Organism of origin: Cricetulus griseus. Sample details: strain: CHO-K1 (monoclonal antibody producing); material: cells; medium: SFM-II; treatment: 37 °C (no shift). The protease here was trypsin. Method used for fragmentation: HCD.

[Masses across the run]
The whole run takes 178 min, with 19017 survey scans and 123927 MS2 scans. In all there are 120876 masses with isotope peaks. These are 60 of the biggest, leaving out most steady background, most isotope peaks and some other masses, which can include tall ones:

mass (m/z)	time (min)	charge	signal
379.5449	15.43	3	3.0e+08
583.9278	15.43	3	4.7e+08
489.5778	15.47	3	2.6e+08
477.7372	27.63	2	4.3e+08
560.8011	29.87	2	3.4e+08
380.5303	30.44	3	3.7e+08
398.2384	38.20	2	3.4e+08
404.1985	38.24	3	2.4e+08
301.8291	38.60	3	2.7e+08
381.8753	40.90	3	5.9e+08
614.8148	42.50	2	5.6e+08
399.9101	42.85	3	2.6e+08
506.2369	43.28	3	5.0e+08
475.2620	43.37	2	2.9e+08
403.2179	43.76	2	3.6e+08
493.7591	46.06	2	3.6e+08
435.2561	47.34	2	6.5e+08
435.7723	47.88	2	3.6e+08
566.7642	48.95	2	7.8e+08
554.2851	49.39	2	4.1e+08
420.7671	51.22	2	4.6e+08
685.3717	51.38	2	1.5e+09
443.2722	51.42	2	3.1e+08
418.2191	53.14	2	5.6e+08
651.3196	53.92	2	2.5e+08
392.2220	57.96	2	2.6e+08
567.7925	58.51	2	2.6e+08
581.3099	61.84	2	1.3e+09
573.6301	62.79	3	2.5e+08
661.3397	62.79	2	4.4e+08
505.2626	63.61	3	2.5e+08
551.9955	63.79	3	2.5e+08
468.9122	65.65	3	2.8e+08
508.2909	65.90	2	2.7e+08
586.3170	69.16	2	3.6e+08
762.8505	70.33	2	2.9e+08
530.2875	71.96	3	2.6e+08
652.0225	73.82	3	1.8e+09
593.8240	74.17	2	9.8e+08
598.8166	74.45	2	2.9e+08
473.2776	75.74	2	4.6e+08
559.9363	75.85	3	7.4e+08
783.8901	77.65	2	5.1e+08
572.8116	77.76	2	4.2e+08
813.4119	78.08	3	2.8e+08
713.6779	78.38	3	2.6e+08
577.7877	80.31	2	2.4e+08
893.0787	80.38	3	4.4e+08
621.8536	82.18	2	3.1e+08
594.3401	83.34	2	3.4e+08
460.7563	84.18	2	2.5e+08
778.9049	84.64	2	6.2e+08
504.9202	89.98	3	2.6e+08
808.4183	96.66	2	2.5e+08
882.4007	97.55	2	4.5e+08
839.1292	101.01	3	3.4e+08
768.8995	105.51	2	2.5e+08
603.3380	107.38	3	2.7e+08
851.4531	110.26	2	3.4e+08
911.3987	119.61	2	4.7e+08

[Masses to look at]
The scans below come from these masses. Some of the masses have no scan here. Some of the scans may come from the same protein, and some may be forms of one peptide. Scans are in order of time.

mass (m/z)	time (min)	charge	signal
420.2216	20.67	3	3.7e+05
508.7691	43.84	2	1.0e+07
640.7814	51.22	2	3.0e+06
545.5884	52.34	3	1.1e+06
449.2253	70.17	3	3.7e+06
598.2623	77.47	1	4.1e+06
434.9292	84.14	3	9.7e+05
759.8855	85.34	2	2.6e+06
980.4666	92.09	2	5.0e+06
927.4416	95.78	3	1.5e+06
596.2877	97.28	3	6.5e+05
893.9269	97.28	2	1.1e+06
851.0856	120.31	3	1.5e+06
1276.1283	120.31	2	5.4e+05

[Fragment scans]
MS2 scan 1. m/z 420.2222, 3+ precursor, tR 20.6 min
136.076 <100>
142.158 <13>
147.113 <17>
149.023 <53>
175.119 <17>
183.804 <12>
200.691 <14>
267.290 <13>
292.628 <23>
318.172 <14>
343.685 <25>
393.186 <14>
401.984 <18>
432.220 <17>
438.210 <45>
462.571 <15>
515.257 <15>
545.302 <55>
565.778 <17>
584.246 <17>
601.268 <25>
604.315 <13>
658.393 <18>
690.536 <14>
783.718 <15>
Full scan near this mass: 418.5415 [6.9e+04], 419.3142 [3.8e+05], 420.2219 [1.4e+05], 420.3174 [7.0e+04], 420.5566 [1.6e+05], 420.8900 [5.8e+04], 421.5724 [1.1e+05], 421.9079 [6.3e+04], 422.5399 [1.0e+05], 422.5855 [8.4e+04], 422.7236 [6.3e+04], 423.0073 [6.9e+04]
Match: KGDHYILNGNK (prob. 99%)
Identified fragments:
ion	m/z
imm Y	136.076
y1	147.113
b5-17^2+	292.628
y3	318.172
y4	432.220
b4	438.210
y5	545.302
y10^2+	565.778
b5-17	584.246
b5	601.268
y6	658.393

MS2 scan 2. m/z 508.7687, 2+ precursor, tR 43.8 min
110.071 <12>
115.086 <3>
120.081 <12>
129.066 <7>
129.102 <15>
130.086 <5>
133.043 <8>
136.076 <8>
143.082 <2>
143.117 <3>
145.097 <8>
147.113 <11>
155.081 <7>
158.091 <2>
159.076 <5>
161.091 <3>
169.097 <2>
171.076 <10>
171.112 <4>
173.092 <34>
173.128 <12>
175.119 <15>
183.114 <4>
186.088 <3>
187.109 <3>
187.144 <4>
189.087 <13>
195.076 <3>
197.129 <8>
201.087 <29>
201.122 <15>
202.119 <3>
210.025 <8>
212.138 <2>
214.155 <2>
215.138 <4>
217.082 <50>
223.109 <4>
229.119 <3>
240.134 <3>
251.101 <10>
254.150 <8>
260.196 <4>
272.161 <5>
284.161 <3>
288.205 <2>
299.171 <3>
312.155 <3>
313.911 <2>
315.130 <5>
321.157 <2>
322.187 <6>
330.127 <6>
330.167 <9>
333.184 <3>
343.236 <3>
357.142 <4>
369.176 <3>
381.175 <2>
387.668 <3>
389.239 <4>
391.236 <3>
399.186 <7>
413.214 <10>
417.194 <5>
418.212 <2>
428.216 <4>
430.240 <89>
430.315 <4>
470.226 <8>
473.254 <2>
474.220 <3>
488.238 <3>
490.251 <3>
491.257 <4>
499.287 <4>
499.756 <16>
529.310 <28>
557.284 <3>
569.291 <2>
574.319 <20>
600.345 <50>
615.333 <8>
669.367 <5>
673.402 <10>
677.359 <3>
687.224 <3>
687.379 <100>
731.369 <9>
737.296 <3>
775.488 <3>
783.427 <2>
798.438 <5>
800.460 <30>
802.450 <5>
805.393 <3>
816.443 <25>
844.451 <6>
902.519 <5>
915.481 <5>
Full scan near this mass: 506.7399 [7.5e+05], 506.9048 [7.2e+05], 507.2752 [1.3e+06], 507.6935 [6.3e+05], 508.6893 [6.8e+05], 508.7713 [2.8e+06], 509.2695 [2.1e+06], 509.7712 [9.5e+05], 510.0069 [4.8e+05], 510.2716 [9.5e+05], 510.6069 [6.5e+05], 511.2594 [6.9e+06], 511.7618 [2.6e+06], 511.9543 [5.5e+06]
Match: TDLSAVPASR (prob. 99%)
Identified fragments:
ion	m/z
internal-AV-28	143.117
y1-17	158.091
internal-SA	159.076
internal-PA	169.097
internal-AV	171.112
internal-LS-28	173.128
y1	175.119
internal-LS-18	183.114
a2	189.087
internal-VP	197.129
internal-LS	201.122
b2	217.082
internal-DL	229.119
internal-LSA-18	254.150
internal-LSA	272.161
b3-18	312.155
b3	330.167
y3	333.184
b4-18	399.186
y4-17	413.214
b4	417.194
y4	430.240
b5-18	470.226
b5	488.238
y5	529.310
b6-18	569.291
y6	600.345
y7-18	669.367
y7	687.379
y8-17	783.427
y8	800.460
y9	915.481

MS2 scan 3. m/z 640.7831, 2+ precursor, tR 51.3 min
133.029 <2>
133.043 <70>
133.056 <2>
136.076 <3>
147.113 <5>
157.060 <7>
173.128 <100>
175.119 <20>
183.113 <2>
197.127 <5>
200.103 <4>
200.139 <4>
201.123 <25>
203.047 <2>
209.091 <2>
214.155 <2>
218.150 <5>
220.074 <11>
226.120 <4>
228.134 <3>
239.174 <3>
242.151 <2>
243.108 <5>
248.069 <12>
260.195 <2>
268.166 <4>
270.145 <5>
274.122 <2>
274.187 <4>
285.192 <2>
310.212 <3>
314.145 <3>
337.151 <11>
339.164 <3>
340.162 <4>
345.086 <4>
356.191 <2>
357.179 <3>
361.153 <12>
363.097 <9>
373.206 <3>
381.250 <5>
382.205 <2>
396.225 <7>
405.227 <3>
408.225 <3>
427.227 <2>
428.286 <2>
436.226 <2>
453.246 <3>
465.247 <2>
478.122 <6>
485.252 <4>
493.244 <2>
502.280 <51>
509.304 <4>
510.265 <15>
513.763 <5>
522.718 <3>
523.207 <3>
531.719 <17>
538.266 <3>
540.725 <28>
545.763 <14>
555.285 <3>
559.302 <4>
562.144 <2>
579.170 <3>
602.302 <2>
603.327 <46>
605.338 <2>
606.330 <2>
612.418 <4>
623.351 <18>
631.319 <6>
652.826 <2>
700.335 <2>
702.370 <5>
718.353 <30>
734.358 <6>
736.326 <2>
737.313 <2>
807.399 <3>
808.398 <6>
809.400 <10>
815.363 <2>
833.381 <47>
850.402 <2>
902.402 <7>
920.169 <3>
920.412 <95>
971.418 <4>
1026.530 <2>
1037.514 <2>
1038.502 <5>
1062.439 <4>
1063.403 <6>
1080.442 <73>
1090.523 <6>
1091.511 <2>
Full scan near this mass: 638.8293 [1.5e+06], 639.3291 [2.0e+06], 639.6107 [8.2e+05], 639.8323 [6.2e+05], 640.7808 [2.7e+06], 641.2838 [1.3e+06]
Match: SLC(+57.02)SDDTPMVR (prob. 99%)
Identified fragments:
ion	m/z
imm C(cam)	133.043
a2	173.128
y1	175.119
b2-18	183.113
b2	201.123
internal-C(+57.02)S-28	220.074
internal-C(+57.02)S	248.069
internal-LC(+57.02)	274.122
y2	274.187
internal-C(+57.02)SD-18	345.086
b3	361.153
internal-C(+57.02)SD	363.097
y3	405.227
internal-C(+57.02)SDD	478.122
y4-17	485.252
y4	502.280
y9-18^2+	531.719
y9^2+	540.725
y5	603.327
y6	718.353
y7-18	815.363
y7	833.381
y8-18	902.402
y8	920.412
y9-18	1062.439
y9	1080.442

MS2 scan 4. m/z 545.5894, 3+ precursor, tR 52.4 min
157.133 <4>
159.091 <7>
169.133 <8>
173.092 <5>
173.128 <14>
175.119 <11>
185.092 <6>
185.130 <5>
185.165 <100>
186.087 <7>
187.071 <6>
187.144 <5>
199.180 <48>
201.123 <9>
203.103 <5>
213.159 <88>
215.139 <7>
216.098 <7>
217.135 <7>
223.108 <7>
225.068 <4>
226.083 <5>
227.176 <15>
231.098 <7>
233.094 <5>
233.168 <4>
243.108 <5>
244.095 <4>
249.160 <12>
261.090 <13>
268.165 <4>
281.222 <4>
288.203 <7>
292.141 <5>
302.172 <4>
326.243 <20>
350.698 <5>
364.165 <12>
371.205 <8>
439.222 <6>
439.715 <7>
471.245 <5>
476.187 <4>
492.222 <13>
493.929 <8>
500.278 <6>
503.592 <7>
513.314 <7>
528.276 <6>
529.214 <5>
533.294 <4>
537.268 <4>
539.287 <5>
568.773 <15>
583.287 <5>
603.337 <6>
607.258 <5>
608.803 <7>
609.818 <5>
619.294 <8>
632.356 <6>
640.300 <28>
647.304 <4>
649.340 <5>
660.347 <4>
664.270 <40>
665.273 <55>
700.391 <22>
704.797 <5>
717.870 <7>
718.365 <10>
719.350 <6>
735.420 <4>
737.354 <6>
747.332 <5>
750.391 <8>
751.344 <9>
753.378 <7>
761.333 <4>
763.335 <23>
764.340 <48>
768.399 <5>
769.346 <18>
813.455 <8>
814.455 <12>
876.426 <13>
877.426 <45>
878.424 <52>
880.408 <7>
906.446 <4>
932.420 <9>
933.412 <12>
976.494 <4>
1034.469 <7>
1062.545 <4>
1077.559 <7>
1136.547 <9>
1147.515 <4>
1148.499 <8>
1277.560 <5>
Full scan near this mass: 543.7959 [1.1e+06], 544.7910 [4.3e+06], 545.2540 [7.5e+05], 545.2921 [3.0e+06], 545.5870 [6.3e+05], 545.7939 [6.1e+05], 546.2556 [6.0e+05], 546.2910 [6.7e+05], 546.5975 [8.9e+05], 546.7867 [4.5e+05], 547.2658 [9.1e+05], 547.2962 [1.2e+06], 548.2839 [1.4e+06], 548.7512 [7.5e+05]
Match: LLMENTYEGPDSHK selected as M+1 (prob. 80%) or LLMEN(+0.98)TYEGPDSHK (prob. 5%) or something unlisted (prob. 15%)
Deamidation and a 13C precursor both add about 1 Da.
Identified fragments (first sequence):
ion	m/z
a2	199.180
b2	227.176
y5^2+	292.141
y3	371.205
y5	583.287
y6	640.300
y7-18	751.344
y7	769.346
y8	932.420
b9-17	1034.469
y10	1147.515

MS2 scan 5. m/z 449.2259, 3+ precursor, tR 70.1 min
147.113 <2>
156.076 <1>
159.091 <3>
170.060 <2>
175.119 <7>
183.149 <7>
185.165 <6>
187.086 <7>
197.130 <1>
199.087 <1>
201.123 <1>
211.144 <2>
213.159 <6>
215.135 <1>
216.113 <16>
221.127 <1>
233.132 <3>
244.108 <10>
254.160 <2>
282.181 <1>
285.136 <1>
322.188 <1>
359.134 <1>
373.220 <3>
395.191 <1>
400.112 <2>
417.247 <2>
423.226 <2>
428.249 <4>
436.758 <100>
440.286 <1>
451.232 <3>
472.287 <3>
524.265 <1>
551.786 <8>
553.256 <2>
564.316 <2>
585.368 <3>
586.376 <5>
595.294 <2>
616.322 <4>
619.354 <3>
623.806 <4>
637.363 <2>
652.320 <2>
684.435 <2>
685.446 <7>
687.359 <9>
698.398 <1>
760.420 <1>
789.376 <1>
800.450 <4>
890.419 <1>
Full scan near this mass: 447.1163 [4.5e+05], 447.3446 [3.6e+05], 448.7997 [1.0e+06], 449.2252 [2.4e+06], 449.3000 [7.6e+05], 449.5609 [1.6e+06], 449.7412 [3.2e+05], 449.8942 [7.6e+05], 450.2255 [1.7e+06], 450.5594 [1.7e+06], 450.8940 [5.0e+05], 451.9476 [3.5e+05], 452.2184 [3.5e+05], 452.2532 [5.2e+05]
Match: VGADLTHVFC(+57.02)AR (prob. 90%)
Identified fragments:
ion	m/z
y1	175.119
y6^2+	395.191
y4	553.256
y10^2+	595.294
y11^2+	623.806
y5	652.320
y6	789.376
y7	890.419
Likely interfering peptide: VLVLVPTR, 2+, precursor 448.80. Ions: b2 213.159, y3 373.220, y4 472.287, y5 585.368, y6 684.435

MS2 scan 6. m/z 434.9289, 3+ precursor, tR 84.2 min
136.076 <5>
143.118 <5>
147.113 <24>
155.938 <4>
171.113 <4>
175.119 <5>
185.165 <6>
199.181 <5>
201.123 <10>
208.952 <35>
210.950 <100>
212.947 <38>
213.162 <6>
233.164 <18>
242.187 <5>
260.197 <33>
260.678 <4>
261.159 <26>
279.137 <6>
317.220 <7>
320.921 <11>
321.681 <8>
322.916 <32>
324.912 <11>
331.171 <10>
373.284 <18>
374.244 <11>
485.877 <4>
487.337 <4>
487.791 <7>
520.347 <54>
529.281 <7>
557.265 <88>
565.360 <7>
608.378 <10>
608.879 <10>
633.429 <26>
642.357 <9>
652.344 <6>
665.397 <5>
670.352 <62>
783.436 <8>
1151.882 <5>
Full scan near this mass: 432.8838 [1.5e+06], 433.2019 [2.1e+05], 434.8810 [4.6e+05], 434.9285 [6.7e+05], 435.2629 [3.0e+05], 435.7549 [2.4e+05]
Match: SSRPEIIFLLK (prob. 99%)
Identified fragments:
ion	m/z
y1	147.113
internal-IF-28	233.164
y2-18	242.187
y2	260.197
y4^2+	260.678
internal-IF	261.159
b5^2+	279.137
y5^2+	317.220
b3	331.171
y3	373.284
internal-IIF	374.244
y4	520.347
b5	557.265
y10^2+	608.378
y10^2+ isotope	608.879
y5	633.429
a6	642.357
b6-18	652.344
b6	670.352
b7	783.436

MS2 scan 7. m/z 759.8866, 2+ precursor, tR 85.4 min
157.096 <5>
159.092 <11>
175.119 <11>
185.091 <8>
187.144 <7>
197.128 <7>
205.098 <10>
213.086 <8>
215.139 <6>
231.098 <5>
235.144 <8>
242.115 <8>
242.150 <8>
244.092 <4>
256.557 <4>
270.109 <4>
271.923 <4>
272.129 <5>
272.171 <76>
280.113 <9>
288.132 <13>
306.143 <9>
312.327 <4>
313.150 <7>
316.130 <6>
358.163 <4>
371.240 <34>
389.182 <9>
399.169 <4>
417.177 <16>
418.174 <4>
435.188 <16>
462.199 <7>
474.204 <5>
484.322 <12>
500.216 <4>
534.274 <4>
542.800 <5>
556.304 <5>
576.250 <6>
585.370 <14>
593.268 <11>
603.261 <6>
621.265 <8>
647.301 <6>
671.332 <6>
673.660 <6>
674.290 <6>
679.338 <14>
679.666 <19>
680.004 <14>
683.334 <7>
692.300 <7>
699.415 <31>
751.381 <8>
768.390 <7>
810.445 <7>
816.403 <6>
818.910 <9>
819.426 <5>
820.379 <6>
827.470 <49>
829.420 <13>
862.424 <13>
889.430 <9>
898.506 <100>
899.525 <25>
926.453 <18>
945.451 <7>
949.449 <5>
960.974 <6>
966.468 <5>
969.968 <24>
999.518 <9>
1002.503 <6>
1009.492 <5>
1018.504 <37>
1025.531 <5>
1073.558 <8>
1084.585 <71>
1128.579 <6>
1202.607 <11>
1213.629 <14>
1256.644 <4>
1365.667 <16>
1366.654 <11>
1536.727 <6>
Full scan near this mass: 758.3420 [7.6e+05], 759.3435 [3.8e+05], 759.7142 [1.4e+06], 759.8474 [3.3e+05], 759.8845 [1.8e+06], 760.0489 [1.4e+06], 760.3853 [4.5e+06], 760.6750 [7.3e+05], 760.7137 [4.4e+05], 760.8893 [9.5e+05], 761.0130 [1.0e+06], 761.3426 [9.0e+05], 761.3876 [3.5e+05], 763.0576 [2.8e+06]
Match: FGTEWAQNTIVPR (prob. 99%)
Identified fragments:
ion	m/z
imm W	159.092
y1	175.119
internal-TI-28	187.144
internal-VP	197.128
b2	205.098
internal-TE-18	213.086
internal-TI	215.139
internal-TE	231.098
y2	272.171
b3-18	288.132
b3	306.143
internal-EW	316.130
y3	371.240
b4-18	417.177
b4	435.188
y4	484.322
y9^2+	542.800
y5	585.370
a5	593.268
b5	621.265
b6-18	674.290
b6	692.300
y6	699.415
y7-17	810.445
y7	827.470
y8	898.506
y9	1084.585
y10	1213.629
Likely interfering peptide: AAVPSGASTGIYEALELRDNDK, 3+, precursor 759.71. Ions: b3 242.150, y7 889.430, y9 1073.558, y11 1365.667

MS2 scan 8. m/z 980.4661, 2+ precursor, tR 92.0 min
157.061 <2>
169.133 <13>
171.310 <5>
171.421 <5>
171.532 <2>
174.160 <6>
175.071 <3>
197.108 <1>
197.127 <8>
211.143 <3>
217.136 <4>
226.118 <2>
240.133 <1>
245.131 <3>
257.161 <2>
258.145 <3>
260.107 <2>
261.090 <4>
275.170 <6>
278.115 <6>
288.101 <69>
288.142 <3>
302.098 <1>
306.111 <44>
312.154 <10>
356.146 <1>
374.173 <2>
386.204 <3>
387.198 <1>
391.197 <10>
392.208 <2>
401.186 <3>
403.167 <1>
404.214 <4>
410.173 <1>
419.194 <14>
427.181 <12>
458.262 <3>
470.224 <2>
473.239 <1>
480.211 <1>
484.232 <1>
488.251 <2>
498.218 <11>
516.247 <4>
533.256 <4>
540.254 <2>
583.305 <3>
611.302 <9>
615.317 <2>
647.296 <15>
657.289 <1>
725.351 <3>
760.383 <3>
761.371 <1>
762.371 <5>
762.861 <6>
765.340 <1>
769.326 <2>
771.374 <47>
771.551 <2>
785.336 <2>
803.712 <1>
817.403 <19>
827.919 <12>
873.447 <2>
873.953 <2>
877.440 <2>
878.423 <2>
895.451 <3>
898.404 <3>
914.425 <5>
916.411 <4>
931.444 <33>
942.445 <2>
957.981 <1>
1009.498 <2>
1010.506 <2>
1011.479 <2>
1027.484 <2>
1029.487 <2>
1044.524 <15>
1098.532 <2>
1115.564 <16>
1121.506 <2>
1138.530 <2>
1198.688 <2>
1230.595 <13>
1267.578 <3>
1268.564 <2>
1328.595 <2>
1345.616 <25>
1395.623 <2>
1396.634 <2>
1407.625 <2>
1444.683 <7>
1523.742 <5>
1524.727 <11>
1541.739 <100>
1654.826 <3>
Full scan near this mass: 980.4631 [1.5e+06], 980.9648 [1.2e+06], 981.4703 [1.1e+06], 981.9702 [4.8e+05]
Match: SSMLPVDDAINGLNEEQK (prob. 99%)
Identified fragments:
ion	m/z
b2-18	157.061
internal-PV-28	169.133
b2	175.071
internal-PV	197.127
internal-LP	211.143
internal-ML-28	217.136
internal-ML	245.131
y2-18	257.161
y2-17	258.145
y2	275.170
a3	278.115
b3-18	288.101
internal-DDA	302.098
b3	306.111
internal-PVD	312.154
y3-18	386.204
a4	391.197
b4-18	401.186
y3	404.214
b4	419.194
internal-PVDD	427.181
a5	488.251
internal-PVDDA	498.218
b5	516.247
y4	533.256
internal-PVDDAI	611.302
b6	615.317
y5	647.296
y6	760.383
y14-18^2+	762.371
y14-17^2+	762.861
y14^2+	771.374
y7	817.403
y15^2+	827.919
b9-18	898.404
y8-17	914.425
b9	916.411
y8	931.444
b10-18	1011.479
b10	1029.487
y9	1044.524
y10-17	1098.532
y10	1115.564
y11	1230.595
y12-17	1328.595
y12	1345.616
y13	1444.683
y14-18	1523.742
y14-17	1524.727
y14	1541.739
y15	1654.826

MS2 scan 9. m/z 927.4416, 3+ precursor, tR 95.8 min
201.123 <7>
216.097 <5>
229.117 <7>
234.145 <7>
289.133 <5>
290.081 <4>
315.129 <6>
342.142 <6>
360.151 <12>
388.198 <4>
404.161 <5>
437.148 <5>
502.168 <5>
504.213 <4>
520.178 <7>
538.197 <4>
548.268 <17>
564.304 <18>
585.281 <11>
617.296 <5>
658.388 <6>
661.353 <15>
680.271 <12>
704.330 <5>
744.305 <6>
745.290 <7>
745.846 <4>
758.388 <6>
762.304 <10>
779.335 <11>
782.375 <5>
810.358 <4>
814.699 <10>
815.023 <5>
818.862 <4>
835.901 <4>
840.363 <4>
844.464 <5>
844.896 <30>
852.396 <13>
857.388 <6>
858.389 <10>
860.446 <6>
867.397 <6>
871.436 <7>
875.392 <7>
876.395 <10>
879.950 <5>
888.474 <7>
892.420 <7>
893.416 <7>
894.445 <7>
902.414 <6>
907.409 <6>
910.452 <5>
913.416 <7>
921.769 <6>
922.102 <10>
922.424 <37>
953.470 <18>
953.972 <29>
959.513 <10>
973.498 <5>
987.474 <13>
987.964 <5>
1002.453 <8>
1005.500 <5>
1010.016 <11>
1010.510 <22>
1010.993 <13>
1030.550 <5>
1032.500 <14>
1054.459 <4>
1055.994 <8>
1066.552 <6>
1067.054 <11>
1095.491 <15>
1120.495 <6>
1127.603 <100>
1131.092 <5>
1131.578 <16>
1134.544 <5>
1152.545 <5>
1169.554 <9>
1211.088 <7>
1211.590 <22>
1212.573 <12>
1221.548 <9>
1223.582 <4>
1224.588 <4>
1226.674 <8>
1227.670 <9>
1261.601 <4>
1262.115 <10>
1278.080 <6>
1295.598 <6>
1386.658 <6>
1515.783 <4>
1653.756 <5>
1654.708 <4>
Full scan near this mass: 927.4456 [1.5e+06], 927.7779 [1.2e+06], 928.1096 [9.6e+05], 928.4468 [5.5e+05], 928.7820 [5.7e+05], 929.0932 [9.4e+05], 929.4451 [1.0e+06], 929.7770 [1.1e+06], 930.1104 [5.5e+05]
Match: GSNTC(+57.02)ELIFEDC(+57.02)KVPAANILGQESK (prob. 99%)
Identified fragments:
ion	m/z
y2	234.145
internal-GQE	315.129
b4-18	342.142
b4	360.151
internal-C(+57.02)KV	388.198
internal-DC(+57.02)K	404.161
b5-18	502.168
internal-TC(+57.02)EL	504.213
b5	520.178
y5	548.268
y11^2+	564.304
y6	661.353
b7-18	744.305
b7-17	745.290
b7	762.304
b14-17^2+	818.862
b8-18	857.388
y8-17	871.436
b8	875.392
y16^2+	879.950
y8	888.474
b16-18^2+	902.414
parent-17^3+	921.769
parent-17^3+ isotope	922.102
y17^2+	953.470
y17^2+ isotope	953.972
y9	959.513
y18^2+	1010.016
y18^2+ isotope	1010.510
y10	1030.550
y19^2+	1066.552
y19^2+ isotope	1067.054
y11	1127.603
y20^2+	1131.092
y21^2+	1211.088
y12	1226.674
y12 isotope	1227.670
y22^2+	1261.601

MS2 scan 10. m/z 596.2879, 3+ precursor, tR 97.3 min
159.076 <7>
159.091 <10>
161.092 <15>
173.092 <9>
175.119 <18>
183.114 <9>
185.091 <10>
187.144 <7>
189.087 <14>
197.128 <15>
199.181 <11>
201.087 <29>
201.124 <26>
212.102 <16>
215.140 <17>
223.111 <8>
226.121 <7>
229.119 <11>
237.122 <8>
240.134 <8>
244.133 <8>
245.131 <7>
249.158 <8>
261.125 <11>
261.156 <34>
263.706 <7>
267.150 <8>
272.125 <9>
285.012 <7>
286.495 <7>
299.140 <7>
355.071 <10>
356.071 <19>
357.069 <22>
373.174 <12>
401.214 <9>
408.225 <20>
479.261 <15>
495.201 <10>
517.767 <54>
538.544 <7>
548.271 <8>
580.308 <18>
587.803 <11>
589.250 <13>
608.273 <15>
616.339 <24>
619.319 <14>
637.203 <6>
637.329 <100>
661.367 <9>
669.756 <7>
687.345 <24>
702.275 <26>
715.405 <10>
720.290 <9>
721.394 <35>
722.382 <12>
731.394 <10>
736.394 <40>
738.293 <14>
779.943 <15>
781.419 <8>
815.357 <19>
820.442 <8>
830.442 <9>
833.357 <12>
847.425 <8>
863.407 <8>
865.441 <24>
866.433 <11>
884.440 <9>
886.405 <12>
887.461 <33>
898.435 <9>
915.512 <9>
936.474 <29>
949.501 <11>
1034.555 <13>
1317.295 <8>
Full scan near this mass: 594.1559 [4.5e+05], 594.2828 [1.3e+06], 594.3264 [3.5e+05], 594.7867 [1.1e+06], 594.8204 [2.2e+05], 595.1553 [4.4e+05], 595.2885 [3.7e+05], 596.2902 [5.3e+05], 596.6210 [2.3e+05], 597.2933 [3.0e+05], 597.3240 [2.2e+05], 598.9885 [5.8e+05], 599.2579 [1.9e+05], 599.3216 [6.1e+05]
Match: STTTTDMIAEVGTAFNK (prob. 99%)
Identified fragments:
ion	m/z
a2	161.092
b2	189.087
y4^2+	240.134
y2-17	244.133
y2	261.156
b3-18	272.125
b4-18	373.174
y3	408.225
y4	479.261
y5	580.308
b6-18	589.250
y6-18	619.319
y6	637.329
b7-18	720.290
y7	736.394
b7	738.293
b8-18	833.357
y8-18	847.425
y8	865.441
y9	936.474

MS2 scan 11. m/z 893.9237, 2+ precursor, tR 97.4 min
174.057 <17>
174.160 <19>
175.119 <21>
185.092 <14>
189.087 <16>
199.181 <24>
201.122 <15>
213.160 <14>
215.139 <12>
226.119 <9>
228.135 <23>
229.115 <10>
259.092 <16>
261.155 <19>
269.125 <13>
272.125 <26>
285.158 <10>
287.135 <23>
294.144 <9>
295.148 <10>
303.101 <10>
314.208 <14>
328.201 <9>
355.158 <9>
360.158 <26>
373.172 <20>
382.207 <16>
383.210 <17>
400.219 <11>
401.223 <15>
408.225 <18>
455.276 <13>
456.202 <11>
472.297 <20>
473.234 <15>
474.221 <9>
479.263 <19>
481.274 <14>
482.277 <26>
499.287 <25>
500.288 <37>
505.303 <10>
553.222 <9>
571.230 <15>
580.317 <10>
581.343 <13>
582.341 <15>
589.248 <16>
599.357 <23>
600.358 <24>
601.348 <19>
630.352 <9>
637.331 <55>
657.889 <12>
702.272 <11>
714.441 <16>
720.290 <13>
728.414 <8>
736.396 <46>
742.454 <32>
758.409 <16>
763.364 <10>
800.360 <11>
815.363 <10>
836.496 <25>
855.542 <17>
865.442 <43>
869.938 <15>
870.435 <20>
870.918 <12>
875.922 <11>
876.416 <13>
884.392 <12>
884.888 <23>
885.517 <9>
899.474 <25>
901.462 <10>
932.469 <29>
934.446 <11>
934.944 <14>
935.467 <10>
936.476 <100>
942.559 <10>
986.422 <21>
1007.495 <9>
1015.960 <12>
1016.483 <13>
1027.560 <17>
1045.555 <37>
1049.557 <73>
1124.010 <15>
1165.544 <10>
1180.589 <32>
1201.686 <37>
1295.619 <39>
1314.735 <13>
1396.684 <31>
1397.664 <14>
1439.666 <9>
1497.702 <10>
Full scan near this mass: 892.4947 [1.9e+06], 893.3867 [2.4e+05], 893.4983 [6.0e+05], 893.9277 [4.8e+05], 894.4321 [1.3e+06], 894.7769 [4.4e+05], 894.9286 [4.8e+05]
The same neutral mass as scan 10, at another charge and at about the same time. Shared peaks include that scan's y2, y3, y4, y5, y6, y7, y8 and y9.
Match: STTTTDMIAEVGTAFNK (prob. 99%)
Identified fragments:
ion	m/z
b2	189.087
y2	261.155
b3-18	272.125
internal-DMI	360.158
b4-18	373.172
y3	408.225
b5-18	474.221
y4	479.263
y5	580.317
b6-18	589.248
y6	637.331
b7-18	720.290
y7	736.396
y8	865.442
y9	936.476
y10	1049.557
y11	1180.589
y12	1295.619
y13	1396.684
y14	1497.702

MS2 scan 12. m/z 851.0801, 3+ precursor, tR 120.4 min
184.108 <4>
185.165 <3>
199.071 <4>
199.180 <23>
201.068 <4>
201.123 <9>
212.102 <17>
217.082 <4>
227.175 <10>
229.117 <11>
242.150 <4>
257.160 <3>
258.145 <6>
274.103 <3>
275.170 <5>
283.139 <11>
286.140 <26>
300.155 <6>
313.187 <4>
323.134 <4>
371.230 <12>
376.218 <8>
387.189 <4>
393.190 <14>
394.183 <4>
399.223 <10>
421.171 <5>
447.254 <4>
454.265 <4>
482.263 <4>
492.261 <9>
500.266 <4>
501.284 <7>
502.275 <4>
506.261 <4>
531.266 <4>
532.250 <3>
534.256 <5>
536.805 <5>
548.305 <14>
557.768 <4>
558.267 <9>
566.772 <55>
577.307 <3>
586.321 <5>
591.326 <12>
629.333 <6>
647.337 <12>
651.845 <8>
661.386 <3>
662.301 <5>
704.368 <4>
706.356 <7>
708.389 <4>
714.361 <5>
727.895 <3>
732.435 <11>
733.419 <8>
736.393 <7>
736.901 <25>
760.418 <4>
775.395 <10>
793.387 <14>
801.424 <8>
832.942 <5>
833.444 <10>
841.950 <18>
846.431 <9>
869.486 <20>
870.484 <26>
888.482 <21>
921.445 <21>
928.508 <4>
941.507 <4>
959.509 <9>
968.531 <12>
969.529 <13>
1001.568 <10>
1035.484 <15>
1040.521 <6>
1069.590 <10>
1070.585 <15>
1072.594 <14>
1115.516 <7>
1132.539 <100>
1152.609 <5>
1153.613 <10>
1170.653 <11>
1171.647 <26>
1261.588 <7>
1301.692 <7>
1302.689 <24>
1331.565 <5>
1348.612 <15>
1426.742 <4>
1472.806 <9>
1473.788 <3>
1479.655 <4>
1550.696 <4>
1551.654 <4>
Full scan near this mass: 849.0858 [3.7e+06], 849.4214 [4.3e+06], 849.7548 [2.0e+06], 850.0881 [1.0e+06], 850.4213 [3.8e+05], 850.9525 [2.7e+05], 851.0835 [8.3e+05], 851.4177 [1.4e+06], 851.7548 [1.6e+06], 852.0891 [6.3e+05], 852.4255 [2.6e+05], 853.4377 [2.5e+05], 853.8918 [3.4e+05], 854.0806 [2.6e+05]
Match: LISGEFIGALAMSEPNAGSDVVSMR (prob. 90%)
Identified fragments:
ion	m/z
internal-PN-28	184.108
internal-SE-18	199.071
a2	199.180
internal-IS	201.123
internal-PN	212.102
internal-SE	217.082
b2	227.175
internal-IGA	242.150
internal-ISG	258.145
internal-SGE	274.103
internal-PNA	283.139
internal-GALA	313.187
b4	371.230
internal-ISGE	387.189
y3	393.190
internal-SGEF	421.171
b5-18	482.263
y4	492.261
b5	500.266
y11-18^2+	557.768
y11-17^2+	558.267
y11^2+	566.772
y5	591.326
b6-18	629.333
b6	647.337
y6	706.356
b7	760.418
y7	793.387
b9-18	870.484
b9	888.482
y9	921.445
b10	1001.568
y10	1035.484
b11	1072.594
y11-17	1115.516
y11	1132.539
y12	1261.588
y13-17	1331.565
y13	1348.612
y14	1479.655
y15	1550.696

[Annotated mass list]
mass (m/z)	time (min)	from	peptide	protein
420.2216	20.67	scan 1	KGDHYILNGNK	Ivd
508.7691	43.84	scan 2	TDLSAVPASR	Ivd
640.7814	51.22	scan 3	SLC(+57.02)SDDTPMVR	Ppp2r1b
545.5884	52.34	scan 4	LLMENTYEGPDSHK selected as M+1 (uncertain)	Sister chromatid cohesion protein DCC1 (A0A9J7GJK9)
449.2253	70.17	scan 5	VGADLTHVFC(+57.02)AR	Naxd
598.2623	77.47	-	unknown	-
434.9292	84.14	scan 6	SSRPEIIFLLK	Sister chromatid cohesion protein DCC1 (A0A9J7GJK9)
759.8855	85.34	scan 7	FGTEWAQNTIVPR	Ppp2r1b
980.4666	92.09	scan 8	SSMLPVDDAINGLNEEQK	Ivd
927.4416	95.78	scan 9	GSNTC(+57.02)ELIFEDC(+57.02)KVPAANILGQESK	Ivd
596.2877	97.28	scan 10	STTTTDMIAEVGTAFNK	Naxd
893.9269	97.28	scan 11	STTTTDMIAEVGTAFNK	Naxd
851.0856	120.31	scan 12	LISGEFIGALAMSEPNAGSDVVSMR	Ivd
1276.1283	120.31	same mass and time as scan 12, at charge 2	LISGEFIGALAMSEPNAGSDVVSMR	Ivd

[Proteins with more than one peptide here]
- Scans 1, 2, 8, 9 and 12: 5 peptides of Isovaleryl-CoA dehydrogenase, mitochondrial (Ivd, G3ICJ8). These scans cover residues 29-46, 152-176, 182-192, 210-219 and 246-270 of its 422 residues.
- Scans 3 and 7: 2 peptides of Protein phosphatase 2, regulatory subunit A, beta (Ppp2r1b, G3H2G5). These scans cover residues 184-194 and 485-497 of its 601 residues.
- Scans 4 and 6: 2 peptides of Sister chromatid cohesion protein DCC1 (LOC118237659, A0A9J7GJK9). These scans cover residues 235-248 and 410-420 of its 487 residues.
- Scans 5, 10 and 11: 2 peptides of ATP-dependent (S)-NAD(P)H-hydrate dehydratase (Naxd, A0A8C2M7B4). These scans cover residues 120-131 and 348-364 of its 368 residues.